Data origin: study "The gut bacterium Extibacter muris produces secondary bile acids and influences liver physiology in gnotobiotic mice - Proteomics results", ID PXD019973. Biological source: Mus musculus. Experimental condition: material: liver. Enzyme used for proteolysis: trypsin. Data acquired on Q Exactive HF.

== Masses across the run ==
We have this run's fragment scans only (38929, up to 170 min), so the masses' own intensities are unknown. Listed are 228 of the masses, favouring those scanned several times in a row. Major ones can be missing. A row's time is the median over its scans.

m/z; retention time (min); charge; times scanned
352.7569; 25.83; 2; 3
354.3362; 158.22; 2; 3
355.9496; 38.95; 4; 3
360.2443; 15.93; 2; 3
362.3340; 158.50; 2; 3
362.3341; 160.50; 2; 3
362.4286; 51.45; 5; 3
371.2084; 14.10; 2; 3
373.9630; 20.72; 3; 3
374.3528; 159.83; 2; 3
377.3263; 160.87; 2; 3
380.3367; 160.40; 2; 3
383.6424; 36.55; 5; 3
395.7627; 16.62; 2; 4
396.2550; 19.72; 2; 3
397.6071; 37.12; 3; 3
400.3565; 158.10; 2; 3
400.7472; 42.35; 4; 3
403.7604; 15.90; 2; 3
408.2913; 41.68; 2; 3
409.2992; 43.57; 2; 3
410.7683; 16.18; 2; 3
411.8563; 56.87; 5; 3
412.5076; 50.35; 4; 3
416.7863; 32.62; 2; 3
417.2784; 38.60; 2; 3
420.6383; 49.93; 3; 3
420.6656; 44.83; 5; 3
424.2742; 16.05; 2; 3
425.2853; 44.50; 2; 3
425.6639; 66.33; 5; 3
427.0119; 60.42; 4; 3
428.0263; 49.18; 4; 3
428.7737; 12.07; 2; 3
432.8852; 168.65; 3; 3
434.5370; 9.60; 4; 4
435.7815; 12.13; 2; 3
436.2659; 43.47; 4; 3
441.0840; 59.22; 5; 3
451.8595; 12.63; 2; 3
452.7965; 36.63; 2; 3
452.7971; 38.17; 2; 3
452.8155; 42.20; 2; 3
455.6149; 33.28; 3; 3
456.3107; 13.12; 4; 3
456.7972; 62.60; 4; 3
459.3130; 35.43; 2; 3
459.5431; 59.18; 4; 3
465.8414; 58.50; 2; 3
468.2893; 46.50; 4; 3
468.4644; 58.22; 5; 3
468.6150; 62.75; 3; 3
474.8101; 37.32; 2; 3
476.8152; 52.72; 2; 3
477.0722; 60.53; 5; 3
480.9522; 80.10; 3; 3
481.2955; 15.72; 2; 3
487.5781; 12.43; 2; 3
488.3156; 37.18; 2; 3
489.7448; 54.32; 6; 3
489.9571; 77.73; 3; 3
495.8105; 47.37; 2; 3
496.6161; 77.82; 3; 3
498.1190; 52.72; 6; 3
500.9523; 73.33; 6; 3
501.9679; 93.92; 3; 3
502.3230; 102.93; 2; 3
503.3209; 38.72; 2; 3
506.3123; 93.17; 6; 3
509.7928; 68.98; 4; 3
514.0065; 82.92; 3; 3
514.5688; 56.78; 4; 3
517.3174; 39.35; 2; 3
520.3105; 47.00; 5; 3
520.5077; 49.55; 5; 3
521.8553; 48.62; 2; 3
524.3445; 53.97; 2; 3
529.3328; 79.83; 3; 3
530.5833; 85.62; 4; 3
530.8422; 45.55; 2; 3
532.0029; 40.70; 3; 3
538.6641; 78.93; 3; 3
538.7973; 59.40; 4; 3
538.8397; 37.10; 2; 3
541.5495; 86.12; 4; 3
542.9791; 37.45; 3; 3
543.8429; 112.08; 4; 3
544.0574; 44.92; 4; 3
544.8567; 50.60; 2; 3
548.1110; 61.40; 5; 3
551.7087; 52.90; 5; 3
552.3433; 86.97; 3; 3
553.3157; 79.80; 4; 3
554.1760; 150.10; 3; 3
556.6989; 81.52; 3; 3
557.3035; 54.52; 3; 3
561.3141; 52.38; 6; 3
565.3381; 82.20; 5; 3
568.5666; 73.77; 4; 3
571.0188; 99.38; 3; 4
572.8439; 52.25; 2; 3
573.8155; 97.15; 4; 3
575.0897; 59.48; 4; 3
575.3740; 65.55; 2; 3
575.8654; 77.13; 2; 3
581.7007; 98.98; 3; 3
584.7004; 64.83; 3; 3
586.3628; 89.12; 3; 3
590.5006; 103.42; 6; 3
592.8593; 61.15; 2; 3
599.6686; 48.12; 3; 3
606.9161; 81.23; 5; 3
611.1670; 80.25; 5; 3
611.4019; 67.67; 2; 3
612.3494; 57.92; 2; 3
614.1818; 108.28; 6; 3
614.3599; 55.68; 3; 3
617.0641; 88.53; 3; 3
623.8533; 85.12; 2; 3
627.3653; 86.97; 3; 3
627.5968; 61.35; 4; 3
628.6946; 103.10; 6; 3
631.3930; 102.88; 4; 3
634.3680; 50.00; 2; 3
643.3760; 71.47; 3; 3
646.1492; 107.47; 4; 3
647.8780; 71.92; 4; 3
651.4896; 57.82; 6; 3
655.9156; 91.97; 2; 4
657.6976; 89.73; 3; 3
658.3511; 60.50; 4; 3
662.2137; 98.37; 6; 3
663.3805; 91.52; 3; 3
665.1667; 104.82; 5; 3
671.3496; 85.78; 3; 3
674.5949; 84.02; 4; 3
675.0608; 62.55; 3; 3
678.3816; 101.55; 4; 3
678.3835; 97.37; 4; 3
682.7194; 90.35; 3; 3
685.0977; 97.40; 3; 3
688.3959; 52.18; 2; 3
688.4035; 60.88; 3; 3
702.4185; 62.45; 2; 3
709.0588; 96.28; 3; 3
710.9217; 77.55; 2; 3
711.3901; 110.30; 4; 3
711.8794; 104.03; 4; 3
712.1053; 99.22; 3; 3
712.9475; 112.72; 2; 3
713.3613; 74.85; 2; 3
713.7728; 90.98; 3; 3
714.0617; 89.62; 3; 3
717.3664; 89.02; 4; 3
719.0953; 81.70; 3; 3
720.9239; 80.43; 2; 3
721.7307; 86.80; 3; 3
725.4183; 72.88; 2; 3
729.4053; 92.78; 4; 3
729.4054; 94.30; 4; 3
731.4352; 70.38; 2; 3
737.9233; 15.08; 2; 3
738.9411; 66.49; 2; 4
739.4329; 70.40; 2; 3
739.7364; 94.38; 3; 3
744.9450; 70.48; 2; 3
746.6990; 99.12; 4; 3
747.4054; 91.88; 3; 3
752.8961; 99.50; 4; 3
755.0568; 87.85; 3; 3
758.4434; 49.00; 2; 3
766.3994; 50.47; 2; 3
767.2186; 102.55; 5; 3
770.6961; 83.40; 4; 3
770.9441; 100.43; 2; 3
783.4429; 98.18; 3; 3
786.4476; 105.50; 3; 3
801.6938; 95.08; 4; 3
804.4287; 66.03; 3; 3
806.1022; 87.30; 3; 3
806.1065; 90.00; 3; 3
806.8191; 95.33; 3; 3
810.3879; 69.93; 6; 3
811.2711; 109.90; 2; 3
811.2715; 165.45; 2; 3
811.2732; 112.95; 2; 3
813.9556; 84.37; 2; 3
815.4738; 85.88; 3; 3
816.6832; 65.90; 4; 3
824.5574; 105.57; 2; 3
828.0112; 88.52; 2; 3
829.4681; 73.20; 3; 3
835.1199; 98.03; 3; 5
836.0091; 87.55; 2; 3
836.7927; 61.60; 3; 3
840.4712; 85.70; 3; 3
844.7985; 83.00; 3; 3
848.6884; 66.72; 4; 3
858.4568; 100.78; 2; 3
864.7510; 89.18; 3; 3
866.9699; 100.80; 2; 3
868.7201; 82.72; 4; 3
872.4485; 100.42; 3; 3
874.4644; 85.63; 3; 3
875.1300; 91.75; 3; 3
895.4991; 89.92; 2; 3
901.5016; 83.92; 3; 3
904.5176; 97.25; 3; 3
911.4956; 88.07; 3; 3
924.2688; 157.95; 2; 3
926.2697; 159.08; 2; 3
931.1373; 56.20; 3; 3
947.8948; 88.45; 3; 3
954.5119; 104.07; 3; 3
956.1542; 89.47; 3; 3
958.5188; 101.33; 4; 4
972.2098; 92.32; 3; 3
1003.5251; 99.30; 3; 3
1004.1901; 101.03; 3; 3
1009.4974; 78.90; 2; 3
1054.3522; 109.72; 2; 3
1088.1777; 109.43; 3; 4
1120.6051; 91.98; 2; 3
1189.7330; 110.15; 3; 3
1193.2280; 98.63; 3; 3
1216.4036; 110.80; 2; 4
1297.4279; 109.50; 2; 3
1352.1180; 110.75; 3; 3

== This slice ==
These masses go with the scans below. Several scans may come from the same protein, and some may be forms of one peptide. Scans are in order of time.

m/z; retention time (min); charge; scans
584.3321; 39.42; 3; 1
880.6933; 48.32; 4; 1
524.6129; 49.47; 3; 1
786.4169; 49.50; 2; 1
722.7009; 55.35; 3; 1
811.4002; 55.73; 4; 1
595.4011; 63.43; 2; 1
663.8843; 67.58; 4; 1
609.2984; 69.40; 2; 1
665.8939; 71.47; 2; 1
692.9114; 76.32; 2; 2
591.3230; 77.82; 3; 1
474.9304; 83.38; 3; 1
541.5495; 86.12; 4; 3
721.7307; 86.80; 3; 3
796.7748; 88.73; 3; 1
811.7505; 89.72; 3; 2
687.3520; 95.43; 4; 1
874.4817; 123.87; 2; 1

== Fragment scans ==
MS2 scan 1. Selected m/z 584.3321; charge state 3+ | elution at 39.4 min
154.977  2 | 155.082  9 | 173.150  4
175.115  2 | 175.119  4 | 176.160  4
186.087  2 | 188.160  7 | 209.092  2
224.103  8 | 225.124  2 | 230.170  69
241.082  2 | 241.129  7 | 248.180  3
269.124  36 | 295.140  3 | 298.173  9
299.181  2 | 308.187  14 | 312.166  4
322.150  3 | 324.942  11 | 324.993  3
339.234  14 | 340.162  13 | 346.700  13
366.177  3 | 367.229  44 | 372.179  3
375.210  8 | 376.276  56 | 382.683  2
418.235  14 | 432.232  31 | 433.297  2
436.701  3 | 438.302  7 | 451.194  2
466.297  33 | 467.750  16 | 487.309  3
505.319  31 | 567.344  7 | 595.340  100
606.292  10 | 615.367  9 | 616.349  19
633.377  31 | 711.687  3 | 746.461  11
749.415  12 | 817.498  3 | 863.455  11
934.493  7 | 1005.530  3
Candidates, best first:
1. (+229.16)-HVEPGNAAIQEK(+229.16) (99%)
Peak annotations: 155.08 = int. PG | 186.09 = int. NA | 230.17 = whole tag | 269.12 = int. PGN | 298.17 = b(3)²⁺ | 308.19 = y(3)-H2O²⁺ | 339.23 = a(1) | 340.16 = int. PGNA | 346.70 = b(4)²⁺ | 367.23 = b(1) | 375.21 = b(5)²⁺ | 376.28 = y(1) | 432.23 = b(6)²⁺ | 438.30 = a(2) | 466.30 = b(2) | 467.75 = b(7)²⁺ | 487.31 = y(2)-H2O | 505.32 = y(2) | 567.34 = a(3) | 595.34 = b(3) | 615.37 = y(3)-H2O | 616.35 = y(3)-NH3 | 633.38 = y(3) | 746.46 = y(4) | 749.42 = b(5) | 817.50 = y(5) | 863.46 = b(6) | 934.49 = b(7) | 1005.53 = b(8)

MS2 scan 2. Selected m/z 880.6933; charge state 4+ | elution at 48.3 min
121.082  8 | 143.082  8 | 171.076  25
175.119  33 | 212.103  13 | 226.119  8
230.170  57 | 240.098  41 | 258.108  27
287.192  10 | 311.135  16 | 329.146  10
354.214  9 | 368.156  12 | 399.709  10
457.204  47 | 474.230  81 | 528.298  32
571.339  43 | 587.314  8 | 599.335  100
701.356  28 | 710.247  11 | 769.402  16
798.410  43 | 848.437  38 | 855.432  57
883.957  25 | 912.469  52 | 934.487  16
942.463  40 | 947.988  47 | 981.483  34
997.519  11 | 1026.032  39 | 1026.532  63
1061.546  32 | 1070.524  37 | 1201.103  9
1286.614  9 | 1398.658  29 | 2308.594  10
Candidates, best first:
1. (+229.16)-GPSGAP(+15.99)GPDGNK(+229.16)GEAGAVGAP(+15.99)GSAGASGPGGLP(+15.99)GER (75%)
2. something else (25%)
Peak annotations: 143.08 = int. P(+15.99)G-CO | 171.08 = int. P(+15.99)G | 175.12 = y(1) | 212.10 = int. GPG | 230.17 = whole tag | 240.10 = int. GEA-H2O | 258.11 = int. GEA | 287.19 = b(1) | 329.15 = int. SGAP(+15.99) | 399.71 = y(8)²⁺ | 457.20 = y(4)-NH3 | 474.23 = y(4) | 528.30 = b(4) | 571.34 = a(5) | 587.31 = y(5) | 599.34 = b(5) | 701.36 = y(7) | 769.40 = b(7) | 798.41 = y(8) | 848.44 = b(14)²⁺ | 855.43 = y(9) | 883.96 = b(15)²⁺ | 912.47 = b(16)²⁺ | 942.46 = y(10) | 947.99 = b(17)²⁺ | 981.48 = b(9) | 997.52 = b(18)²⁺ | 1026.03 = b(19)²⁺ | 1026.53 = b(19)²⁺+i | 1061.55 = b(20)²⁺ | 1070.52 = y(12) | 1398.66 = y(16)

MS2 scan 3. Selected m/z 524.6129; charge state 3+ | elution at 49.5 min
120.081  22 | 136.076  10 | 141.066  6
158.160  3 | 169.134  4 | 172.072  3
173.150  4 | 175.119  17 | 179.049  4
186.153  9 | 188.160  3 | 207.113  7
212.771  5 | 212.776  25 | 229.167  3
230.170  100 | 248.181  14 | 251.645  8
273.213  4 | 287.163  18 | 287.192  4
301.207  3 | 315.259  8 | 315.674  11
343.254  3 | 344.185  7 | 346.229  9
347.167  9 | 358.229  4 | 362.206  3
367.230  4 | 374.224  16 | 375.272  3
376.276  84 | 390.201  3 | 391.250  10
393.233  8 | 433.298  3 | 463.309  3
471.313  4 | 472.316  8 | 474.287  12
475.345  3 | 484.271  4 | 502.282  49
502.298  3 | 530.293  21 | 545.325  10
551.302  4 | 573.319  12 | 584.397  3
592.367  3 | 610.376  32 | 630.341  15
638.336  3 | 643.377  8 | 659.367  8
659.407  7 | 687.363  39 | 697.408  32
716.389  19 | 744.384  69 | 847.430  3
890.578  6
Candidates, best first:
1. (+229.16)-GSQAGGGMSSFK(+229.16) (99%)
Peak annotations: 120.08 = immonium F | 172.07 = int. GGG | 230.17 = whole tag | 287.19 = b(1) | 346.23 = a(2) | 374.22 = b(2) | 376.28 = y(1) | 474.29 = a(3) | 484.27 = b(3)-H2O | 502.28 = b(3) | 545.33 = a(4) | 573.32 = b(4) | 592.37 = y(3)-H2O | 610.38 = y(3) | 630.34 = b(5) | 659.37 = a(6) | 687.36 = b(6) | 697.41 = y(4) | 716.39 = a(7) | 744.38 = b(7)

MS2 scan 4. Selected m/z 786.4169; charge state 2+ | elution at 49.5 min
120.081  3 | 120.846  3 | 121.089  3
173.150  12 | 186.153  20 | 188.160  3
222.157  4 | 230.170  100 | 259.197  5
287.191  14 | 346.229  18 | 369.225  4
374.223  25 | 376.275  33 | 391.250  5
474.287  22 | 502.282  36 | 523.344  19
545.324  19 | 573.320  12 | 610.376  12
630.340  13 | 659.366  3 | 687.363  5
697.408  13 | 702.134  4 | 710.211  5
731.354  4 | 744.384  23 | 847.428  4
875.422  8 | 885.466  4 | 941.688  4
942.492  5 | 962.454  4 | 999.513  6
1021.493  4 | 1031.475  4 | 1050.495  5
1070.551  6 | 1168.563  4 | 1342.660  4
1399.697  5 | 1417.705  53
The same neutral mass as scan 3, at another charge and at about the same time. Shared peaks include scan 3's b(3), b(4), b(5), b(6), b(7), y(1), y(3) and y(4).
Candidates, best first:
1. (+229.16)-GSQAGGGMSSFK(+229.16) (99%)
Peak annotations: 120.08 = immonium F | 230.17 = whole tag | 259.20 = a(1) | 287.19 = b(1) | 346.23 = a(2) | 374.22 = b(2) | 376.28 = y(1) | 474.29 = a(3) | 502.28 = b(3) | 523.34 = y(2) | 545.32 = a(4) | 573.32 = b(4) | 610.38 = y(3) | 630.34 = b(5) | 659.37 = a(6) | 687.36 = b(6) | 697.41 = y(4) | 744.38 = b(7) | 847.43 = a(8) | 875.42 = b(8) | 885.47 = y(6) | 942.49 = y(7) | 962.45 = b(9) | 999.51 = y(8) | 1031.48 = b(10)-H2O | 1070.55 = y(9)

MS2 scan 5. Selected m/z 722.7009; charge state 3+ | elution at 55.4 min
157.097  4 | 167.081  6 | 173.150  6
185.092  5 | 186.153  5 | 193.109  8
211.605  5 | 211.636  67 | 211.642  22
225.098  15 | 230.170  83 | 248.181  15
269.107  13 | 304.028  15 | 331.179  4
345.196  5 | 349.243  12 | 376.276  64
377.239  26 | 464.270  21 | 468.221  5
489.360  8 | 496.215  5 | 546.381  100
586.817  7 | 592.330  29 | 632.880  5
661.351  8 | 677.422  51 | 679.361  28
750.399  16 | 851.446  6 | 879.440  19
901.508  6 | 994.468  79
Candidates, best first:
1. (+229.16)-FSQSAEDPSSSHMGIK(+229.16) (99%)
Peak annotations: 157.10 = int. PS-CO | 167.08 = int. PS-H2O | 185.09 = int. PS | 225.10 = int. SH | 230.17 = whole tag | 269.11 = int. HM | 349.24 = a(1) | 376.28 = y(1) | 377.24 = b(1) | 464.27 = b(2) | 489.36 = y(2) | 496.22 = int. PSSSH | 546.38 = y(3) | 586.82 = y(9)²⁺ | 592.33 = b(3) | 661.35 = b(4)-H2O | 677.42 = y(4) | 679.36 = b(4) | 750.40 = b(5) | 851.45 = a(6) | 879.44 = b(6) | 901.51 = y(6) | 994.47 = b(7)

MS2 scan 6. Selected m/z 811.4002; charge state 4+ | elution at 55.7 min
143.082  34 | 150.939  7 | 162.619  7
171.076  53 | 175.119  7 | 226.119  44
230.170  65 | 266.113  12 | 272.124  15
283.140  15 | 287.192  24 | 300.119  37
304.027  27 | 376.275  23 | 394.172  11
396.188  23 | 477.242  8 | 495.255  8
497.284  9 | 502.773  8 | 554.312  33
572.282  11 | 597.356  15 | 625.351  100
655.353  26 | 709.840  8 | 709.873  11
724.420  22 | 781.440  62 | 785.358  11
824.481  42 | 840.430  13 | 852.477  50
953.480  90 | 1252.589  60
Candidates, best first:
1. (+229.16)-GPP(+15.99)GAVGAP(+15.99)GPQGFQGPAGEP(+15.99)GEP(+15.99)GQTGPAGPR (30%)
2. something else (70%)
Peak annotations: 143.08 = int. P(+15.99)G-CO | 171.08 = int. P(+15.99)G | 175.12 = y(1) | 226.12 = int. PQ | 230.17 = whole tag | 283.14 = int. GPQ | 287.19 = b(1) | 300.12 = int. GEP(+15.99) | 396.19 = int. P(+15.99)GPQ | 477.24 = y(10)²⁺ | 495.26 = int. PP(+15.99)GAVG | 554.31 = b(4) | 597.36 = a(5) | 625.35 = b(5) | 655.35 = y(7) | 724.42 = b(6) | 781.44 = b(7) | 824.48 = a(8) | 840.43 = y(9) | 852.48 = b(8) | 953.48 = y(10) | 1252.59 = y(13)

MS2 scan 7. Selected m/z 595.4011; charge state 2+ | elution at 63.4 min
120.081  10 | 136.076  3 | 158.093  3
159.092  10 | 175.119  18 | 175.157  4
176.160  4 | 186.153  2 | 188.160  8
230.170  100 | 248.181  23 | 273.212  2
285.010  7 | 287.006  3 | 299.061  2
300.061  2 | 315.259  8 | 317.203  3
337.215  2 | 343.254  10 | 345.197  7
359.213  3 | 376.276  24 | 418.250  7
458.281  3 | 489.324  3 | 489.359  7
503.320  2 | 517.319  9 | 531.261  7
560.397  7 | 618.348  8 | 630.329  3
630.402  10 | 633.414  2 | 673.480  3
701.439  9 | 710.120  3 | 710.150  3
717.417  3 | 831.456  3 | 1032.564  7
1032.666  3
Candidates, best first:
1. (+229.16)-STVLALK(+229.16) (99%)
Peak annotations: 230.17 = whole tag | 317.20 = b(1) | 376.28 = y(1) | 418.25 = b(2) | 489.32 = a(3) | 489.36 = y(2) | 517.32 = b(3) | 560.40 = y(3) | 630.40 = b(4) | 673.48 = y(4) | 701.44 = b(5)

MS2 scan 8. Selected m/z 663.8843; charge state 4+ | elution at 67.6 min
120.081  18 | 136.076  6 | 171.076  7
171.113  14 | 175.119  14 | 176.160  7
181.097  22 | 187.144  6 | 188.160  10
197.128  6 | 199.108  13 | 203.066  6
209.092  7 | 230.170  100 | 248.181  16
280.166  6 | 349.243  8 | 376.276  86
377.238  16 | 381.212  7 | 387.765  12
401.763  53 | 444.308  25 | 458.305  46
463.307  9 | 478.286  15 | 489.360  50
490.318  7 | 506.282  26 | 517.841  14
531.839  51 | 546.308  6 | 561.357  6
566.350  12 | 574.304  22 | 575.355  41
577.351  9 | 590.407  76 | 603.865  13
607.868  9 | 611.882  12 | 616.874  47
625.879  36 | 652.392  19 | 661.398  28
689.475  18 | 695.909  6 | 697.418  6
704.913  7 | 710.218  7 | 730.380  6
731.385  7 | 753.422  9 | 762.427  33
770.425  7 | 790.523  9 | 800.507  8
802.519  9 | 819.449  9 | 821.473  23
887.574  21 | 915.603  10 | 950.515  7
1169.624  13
Candidates, best first:
1. (+229.16)-K(+229.16)SQIFSTASDNQPTVTIK(+229.16) (99%)
Peak annotations: 120.08 = immonium F | 171.11 = int. PT-CO | 181.10 = int. PT-H2O | 199.11 = int. PT | 203.07 = int. SD | 230.17 = whole tag | 376.28 = y(1) | 401.76 = b(3)²⁺ | 458.31 = b(4)²⁺ | 489.36 = y(2) | 531.84 = b(5)²⁺ | 566.35 = b(6)-H2O²⁺ | 575.36 = b(6)²⁺ | 590.41 = y(3) | 616.87 = b(7)-H2O²⁺ | 625.88 = b(7)²⁺ | 652.39 = b(8)-H2O²⁺ | 661.40 = b(8)²⁺ | 689.48 = y(4) | 695.91 = b(9)-H2O²⁺ | 704.91 = b(9)²⁺ | 753.42 = b(10)-H2O²⁺ | 762.43 = b(10)²⁺ | 790.52 = y(5) | 802.52 = b(3) | 819.45 = b(11)²⁺ | 887.57 = y(6) | 915.60 = b(4)

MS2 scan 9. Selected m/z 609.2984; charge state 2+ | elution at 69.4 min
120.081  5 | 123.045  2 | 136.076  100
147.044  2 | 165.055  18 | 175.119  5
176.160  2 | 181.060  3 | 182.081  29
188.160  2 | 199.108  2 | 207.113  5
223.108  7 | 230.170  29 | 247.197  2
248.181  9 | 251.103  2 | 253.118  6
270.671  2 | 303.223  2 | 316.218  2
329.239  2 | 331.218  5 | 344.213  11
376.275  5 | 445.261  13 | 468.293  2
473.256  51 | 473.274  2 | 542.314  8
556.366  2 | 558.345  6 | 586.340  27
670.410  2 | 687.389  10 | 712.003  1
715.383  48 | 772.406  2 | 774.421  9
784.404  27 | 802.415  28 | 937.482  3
Candidates, best first:
1. (+229.16)-NELESYAY (99%)
Peak annotations: 136.08 = immonium Y | 182.08 = y(1) | 223.11 = int. SY-CO | 230.17 = whole tag | 251.10 = int. SY | 253.12 = y(2) | 316.22 = a(1) | 344.21 = b(1) | 445.26 = a(2) | 473.26 = b(2) | 558.35 = a(3) | 586.34 = b(3) | 687.39 = a(4) | 715.38 = b(4) | 774.42 = a(5) | 784.40 = b(5)-H2O | 802.42 = b(5)

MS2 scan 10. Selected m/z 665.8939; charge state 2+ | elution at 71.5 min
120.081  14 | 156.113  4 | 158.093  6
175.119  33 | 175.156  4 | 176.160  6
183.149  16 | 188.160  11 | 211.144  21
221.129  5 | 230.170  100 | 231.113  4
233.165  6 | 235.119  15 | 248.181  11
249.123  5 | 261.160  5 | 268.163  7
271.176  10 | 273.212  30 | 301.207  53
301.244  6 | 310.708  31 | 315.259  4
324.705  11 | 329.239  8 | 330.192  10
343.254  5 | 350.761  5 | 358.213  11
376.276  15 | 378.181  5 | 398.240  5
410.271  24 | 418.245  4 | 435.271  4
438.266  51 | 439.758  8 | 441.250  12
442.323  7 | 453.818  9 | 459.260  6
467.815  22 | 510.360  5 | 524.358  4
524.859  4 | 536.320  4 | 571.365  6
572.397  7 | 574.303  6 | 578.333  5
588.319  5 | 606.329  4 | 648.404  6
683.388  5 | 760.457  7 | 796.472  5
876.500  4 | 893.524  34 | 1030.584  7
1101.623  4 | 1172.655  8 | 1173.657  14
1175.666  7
Candidates, best first:
1. (+229.16)-AHPLFTFLR (99%)
Peak annotations: 120.08 = immonium F | 158.09 = y(1)-NH3 | 175.12 = y(1) | 183.15 = int. PL-CO | 211.14 = int. PL | 221.13 = int. FT-CO | 230.17 = whole tag | 231.11 = int. FT-H2O | 233.17 = int. LF-CO | 235.12 = int. HP | 249.12 = int. FT | 261.16 = int. LF | 271.18 = y(2)-NH3 | 273.21 = a(1) | 301.21 = b(1) | 324.71 = b(4)²⁺ | 358.21 = int. PLF | 398.24 = b(5)²⁺ | 410.27 = a(2) | 418.25 = y(3)-NH3 | 435.27 = y(3) | 438.27 = b(2) | 439.76 = b(6)-H2O²⁺ | 459.26 = int. PLFT | 536.32 = y(4) | 606.33 = int. PLFTF | 648.40 = b(4) | 683.39 = y(5) | 796.47 = y(6) | 876.50 = y(7)-NH3 | 893.52 = y(7) | 1030.58 = y(8)

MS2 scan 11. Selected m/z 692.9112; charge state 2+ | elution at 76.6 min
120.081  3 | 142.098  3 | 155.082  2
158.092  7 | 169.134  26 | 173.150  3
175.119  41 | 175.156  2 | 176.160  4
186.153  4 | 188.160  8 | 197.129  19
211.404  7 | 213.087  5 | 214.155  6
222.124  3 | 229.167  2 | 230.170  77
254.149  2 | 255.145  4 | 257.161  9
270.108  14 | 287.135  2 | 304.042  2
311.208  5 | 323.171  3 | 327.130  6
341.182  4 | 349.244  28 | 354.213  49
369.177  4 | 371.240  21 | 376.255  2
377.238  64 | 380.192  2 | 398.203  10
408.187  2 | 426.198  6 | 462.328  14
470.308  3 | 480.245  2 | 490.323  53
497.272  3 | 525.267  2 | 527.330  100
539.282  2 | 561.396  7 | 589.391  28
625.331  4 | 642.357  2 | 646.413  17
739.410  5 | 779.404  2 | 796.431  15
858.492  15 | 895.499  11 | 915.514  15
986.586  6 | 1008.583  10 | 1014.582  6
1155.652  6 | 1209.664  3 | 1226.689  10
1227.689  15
Candidates, best first:
1. (+229.16)-FLVGPDGVPVR (99%)
Peak annotations: 120.08 = immonium F | 155.08 = int. GP | 158.09 = y(1)-NH3 | 169.13 = int. VP-CO | 175.12 = y(1) | 197.13 = int. VP | 213.09 = int. PD | 230.17 = whole tag | 254.15 = int. VGP | 257.16 = y(2)-NH3 | 270.11 = int. GPD | 327.13 = int. GPDG | 349.24 = a(1) | 354.21 = y(3)-NH3 | 369.18 = int. VGPD | 371.24 = y(3) | 377.24 = b(1) | 462.33 = a(2) | 470.31 = y(4) | 490.32 = b(2) | 527.33 = y(5) | 561.40 = a(3) | 589.39 = b(3) | 625.33 = y(6)-NH3 | 642.36 = y(6) | 646.41 = b(4) | 739.41 = y(7) | 779.40 = y(8)-NH3 | 796.43 = y(8) | 858.49 = b(6) | 895.50 = y(9) | 915.51 = b(7) | 986.59 = a(8) | 1008.58 = y(10) | 1014.58 = b(8)

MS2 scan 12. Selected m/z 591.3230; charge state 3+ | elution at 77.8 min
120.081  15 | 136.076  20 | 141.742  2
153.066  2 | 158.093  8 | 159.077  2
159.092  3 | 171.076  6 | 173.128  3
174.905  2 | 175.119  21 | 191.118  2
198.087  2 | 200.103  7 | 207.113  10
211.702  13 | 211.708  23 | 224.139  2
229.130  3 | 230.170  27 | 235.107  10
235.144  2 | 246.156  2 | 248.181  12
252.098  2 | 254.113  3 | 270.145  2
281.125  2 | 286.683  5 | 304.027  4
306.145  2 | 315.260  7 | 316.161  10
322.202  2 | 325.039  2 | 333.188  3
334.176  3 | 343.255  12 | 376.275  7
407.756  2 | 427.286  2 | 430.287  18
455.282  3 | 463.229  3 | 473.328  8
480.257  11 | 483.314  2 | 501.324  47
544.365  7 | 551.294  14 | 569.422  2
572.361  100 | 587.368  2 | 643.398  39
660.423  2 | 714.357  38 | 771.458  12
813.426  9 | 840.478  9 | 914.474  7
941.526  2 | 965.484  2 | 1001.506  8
Candidates, best first:
1. (+229.16)-LSAAAQSTVYAFSAR (99%)
Peak annotations: 120.08 = immonium F | 136.08 = immonium Y | 158.09 = y(1)-NH3 | 159.08 = int. SA | 175.12 = y(1) | 200.10 = int. AQ | 207.11 = int. YA-CO | 229.13 = y(2)-NH3 | 230.17 = whole tag | 235.11 = int. YA | 246.16 = y(2) | 306.15 = int. AFS | 315.26 = a(1) | 316.16 = y(3)-NH3 | 333.19 = y(3) | 334.18 = int. VYA | 343.26 = b(1) | 430.29 = b(2) | 463.23 = y(4)-NH3 | 473.33 = a(3) | 480.26 = y(4) | 483.31 = b(3)-H2O | 501.32 = b(3) | 544.37 = a(4) | 551.29 = y(5) | 572.36 = b(4) | 643.40 = b(5) | 714.36 = y(6) | 771.46 = b(6) | 813.43 = y(7) | 840.48 = b(7)-H2O | 914.47 = y(8) | 941.53 = b(8)-H2O | 1001.51 = y(9)

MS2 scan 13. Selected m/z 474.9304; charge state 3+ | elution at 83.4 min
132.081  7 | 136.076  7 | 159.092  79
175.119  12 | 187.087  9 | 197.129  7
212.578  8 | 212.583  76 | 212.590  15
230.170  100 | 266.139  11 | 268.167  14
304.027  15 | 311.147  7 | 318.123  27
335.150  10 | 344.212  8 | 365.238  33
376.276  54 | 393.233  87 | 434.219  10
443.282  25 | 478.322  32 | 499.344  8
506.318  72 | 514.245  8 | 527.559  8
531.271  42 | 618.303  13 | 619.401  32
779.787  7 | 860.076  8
Candidates, best first:
1. (+229.16)-YIIWSPVC(+57.02)R (99%)
Peak annotations: 136.08 = immonium Y | 159.09 = immonium W | 175.12 = y(1) | 197.13 = int. PV | 230.17 = whole tag | 266.14 = y(4)²⁺ | 318.12 = y(2)-NH3 | 335.15 = y(2) | 365.24 = a(1) | 393.23 = b(1) | 434.22 = y(3) | 478.32 = a(2) | 506.32 = b(2) | 514.25 = y(4)-NH3 | 531.27 = y(4) | 618.30 = y(5) | 619.40 = b(3)

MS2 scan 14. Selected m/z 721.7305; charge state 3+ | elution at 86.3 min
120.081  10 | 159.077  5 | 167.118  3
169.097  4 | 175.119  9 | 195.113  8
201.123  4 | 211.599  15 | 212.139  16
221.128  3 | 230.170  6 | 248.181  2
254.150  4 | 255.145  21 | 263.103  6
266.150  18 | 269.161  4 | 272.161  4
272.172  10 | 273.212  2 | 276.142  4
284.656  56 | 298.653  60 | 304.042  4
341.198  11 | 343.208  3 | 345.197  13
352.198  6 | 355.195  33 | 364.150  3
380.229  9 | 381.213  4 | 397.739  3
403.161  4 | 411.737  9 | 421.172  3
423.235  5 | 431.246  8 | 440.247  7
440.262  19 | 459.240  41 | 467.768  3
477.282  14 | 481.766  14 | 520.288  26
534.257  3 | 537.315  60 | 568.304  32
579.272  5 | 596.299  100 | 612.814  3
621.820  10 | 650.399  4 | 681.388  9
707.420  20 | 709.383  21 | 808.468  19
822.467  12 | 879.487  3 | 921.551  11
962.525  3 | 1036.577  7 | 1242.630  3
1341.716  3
Candidates, best first:
1. (+229.16)-DNHLLGTFDLTGIPPAPR (99%)
Peak annotations: 120.08 = immonium F | 159.08 = int. GT | 167.12 = int. PP-CO | 169.10 = int. PA | 175.12 = y(1) | 195.11 = int. PP | 230.17 = whole tag | 254.15 = int. LGT-H2O | 255.15 = y(2)-NH3 | 263.10 = int. FD | 266.15 = int. PPA | 269.16 = y(5)²⁺ | 272.16 = int. LGT | 272.17 = y(2) | 298.65 = b(3)²⁺ | 343.21 = y(3) | 345.20 = b(1) | 355.20 = b(4)²⁺ | 364.15 = int. TFD | 411.74 = b(5)²⁺ | 421.17 = int. GTFD | 423.24 = y(4)-NH3 | 431.25 = a(2) | 440.25 = b(6)²⁺ | 440.26 = y(4) | 459.24 = b(2) | 481.77 = b(7)-H2O²⁺ | 520.29 = y(5)-NH3 | 537.32 = y(5) | 568.30 = a(3) | 579.27 = b(3)-NH3 | 596.30 = b(3) | 612.81 = b(9)-H2O²⁺ | 621.82 = b(9)²⁺ | 650.40 = y(6) | 681.39 = a(4) | 707.42 = y(7) | 709.38 = b(4) | 808.47 = y(8) | 822.47 = b(5) | 879.49 = b(6) | 921.55 = y(9) | 962.53 = b(7)-H2O | 1036.58 = y(10) | 1242.63 = b(9) | 1341.72 = y(13)

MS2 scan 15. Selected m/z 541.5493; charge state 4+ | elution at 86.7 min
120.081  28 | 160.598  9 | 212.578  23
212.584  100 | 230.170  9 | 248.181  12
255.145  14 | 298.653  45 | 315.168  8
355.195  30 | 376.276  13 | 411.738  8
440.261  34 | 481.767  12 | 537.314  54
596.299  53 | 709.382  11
Same neutral mass as scan 14, in a different charge state and at about the same time. Recurring here: that scan's b(3), b(3)²⁺, b(4), b(4)²⁺, b(5)²⁺, y(4) and y(5).
Candidates, best first:
1. (+229.16)-DNHLLGTFDLTGIPPAPR (90%)
Peak annotations: 120.08 = immonium F | 230.17 = whole tag | 255.15 = y(2)-NH3 | 298.65 = b(3)²⁺ | 355.20 = b(4)²⁺ | 411.74 = b(5)²⁺ | 440.26 = y(4) | 481.77 = b(7)-H2O²⁺ | 537.31 = y(5) | 596.30 = b(3) | 709.38 = b(4)

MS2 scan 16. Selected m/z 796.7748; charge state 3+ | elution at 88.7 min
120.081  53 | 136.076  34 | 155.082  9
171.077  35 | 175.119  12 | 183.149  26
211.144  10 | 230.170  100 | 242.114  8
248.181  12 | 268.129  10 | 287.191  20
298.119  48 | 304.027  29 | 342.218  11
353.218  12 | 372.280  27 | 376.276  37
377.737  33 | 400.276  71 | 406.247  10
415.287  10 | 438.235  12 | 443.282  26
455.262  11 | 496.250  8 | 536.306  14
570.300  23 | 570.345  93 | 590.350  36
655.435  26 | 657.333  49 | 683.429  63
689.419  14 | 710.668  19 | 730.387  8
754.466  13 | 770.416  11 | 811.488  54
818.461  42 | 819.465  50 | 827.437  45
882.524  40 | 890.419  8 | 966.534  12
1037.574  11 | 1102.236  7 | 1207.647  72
Candidates, best first:
1. (+229.16)-GLP(+15.99)GIAGALGEP(+15.99)GPLGISGPP(+15.99)GAR (70%)
2. something else (30%)
Peak annotations: 155.08 = int. GP | 171.08 = int. P(+15.99)G | 175.12 = y(1) | 183.15 = int. PL-CO | 211.14 = int. PL | 230.17 = whole tag | 242.11 = int. SGP | 268.13 = int. P(+15.99)GP | 287.19 = b(1) | 372.28 = a(2) | 400.28 = b(2) | 438.24 = int. P(+15.99)GPLG | 496.25 = y(5)-NH3 | 570.30 = y(6) | 570.35 = b(4) | 655.44 = a(5) | 657.33 = y(7) | 683.43 = b(5) | 754.47 = b(6) | 770.42 = y(8) | 811.49 = b(7) | 827.44 = y(9) | 882.52 = b(8) | 1037.57 = y(11) | 1207.65 = y(13)

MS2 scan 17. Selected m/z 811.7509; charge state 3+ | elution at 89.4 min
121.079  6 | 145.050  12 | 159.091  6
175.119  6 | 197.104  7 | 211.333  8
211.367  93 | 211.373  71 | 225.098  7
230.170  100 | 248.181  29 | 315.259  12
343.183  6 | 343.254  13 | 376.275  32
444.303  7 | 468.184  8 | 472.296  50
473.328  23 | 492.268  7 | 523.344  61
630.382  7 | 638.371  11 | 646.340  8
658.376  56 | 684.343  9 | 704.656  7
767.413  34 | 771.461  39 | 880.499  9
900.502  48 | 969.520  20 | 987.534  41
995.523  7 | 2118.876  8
Candidates, best first:
1. (+229.16)-IEWLESHQDADIEDFK(+229.16) (99%)
Peak annotations: 159.09 = immonium W | 197.10 = int. SH-CO | 225.10 = int. SH | 230.17 = whole tag | 315.26 = a(1) | 343.25 = b(1) | 376.28 = y(1) | 444.30 = a(2) | 468.18 = int. SHQD | 472.30 = b(2) | 523.34 = y(2) | 630.38 = a(3) | 638.37 = y(3) | 658.38 = b(3) | 684.34 = b(9)²⁺ | 767.41 = y(4) | 771.46 = b(4) | 880.50 = y(5) | 900.50 = b(5) | 969.52 = b(6)-H2O | 987.53 = b(6) | 995.52 = y(6)

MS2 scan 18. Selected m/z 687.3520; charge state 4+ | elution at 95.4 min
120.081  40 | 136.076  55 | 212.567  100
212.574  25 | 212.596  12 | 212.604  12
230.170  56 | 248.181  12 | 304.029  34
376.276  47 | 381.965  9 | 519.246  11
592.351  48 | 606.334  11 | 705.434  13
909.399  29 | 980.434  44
Candidates, best first: no peptide assigned

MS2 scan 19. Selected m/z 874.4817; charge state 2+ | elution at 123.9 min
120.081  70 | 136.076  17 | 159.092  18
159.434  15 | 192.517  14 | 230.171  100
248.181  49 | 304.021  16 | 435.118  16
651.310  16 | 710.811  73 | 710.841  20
Candidates, best first: no confident match

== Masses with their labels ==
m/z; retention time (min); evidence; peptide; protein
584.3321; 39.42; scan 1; (+229.16)-HVEPGNAAIQEK(+229.16); Hagh
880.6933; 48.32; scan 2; (+229.16)-GPSGAP(+15.99)GPDGNK(+229.16)GEAGAVGAP(+15.99)GSAGASGPGGLP(+15.99)GER (uncertain); Col1a2, if the peptide is right
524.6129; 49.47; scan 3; (+229.16)-GSQAGGGMSSFK(+229.16); Svs5
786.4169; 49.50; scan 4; (+229.16)-GSQAGGGMSSFK(+229.16); Svs5
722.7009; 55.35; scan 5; (+229.16)-FSQSAEDPSSSHMGIK(+229.16); Svs5
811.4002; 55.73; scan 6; (+229.16)-GPP(+15.99)GAVGAP(+15.99)GPQGFQGPAGEP(+15.99)GEP(+15.99)GQTGPAGPR (only a guess); Col1a2, if the peptide is right
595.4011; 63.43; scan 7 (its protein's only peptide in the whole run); (+229.16)-STVLALK(+229.16); Dcxr (rests on one peptide)
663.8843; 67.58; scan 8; (+229.16)-K(+229.16)SQIFSTASDNQPTVTIK(+229.16); Hspa5
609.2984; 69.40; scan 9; (+229.16)-NELESYAY; Hspa5
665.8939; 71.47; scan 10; (+229.16)-AHPLFTFLR; Gpx1
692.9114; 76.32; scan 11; (+229.16)-FLVGPDGVPVR; Gpx1
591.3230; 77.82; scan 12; (+229.16)-LSAAAQSTVYAFSAR; Gpx1
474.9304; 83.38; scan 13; (+229.16)-YIIWSPVC(+57.02)R; Gpx1
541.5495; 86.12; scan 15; (+229.16)-DNHLLGTFDLTGIPPAPR; Hspa5
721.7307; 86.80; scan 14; (+229.16)-DNHLLGTFDLTGIPPAPR; Hspa5
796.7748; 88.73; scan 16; (+229.16)-GLP(+15.99)GIAGALGEP(+15.99)GPLGISGPP(+15.99)GAR (uncertain); Col1a2, if the peptide is right
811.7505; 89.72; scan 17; (+229.16)-IEWLESHQDADIEDFK(+229.16); Hspa5
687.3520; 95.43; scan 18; unassigned; -
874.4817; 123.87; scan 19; unassigned; -

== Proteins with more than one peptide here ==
- Scans 3, 4 and 5: 2 peptides of Seminal vesicle secretory protein 5 (Svs5, P30933). These scans cover residues 26-41 and 102-113 of its 122 residues.
- Scans 8, 9, 14, 15 and 17: 4 peptides of Endoplasmic reticulum chaperone BiP (Hspa5, P20029). These scans cover residues 448-465, 476-493, 564-571 and 603-618 of its 655 residues.
- Scans 10, 11, 12 and 13: 4 peptides of Glutathione peroxidase 1 (Gpx1, P11352). These scans cover residues 6-20, 120-128, 147-155 and 165-175 of its 201 residues.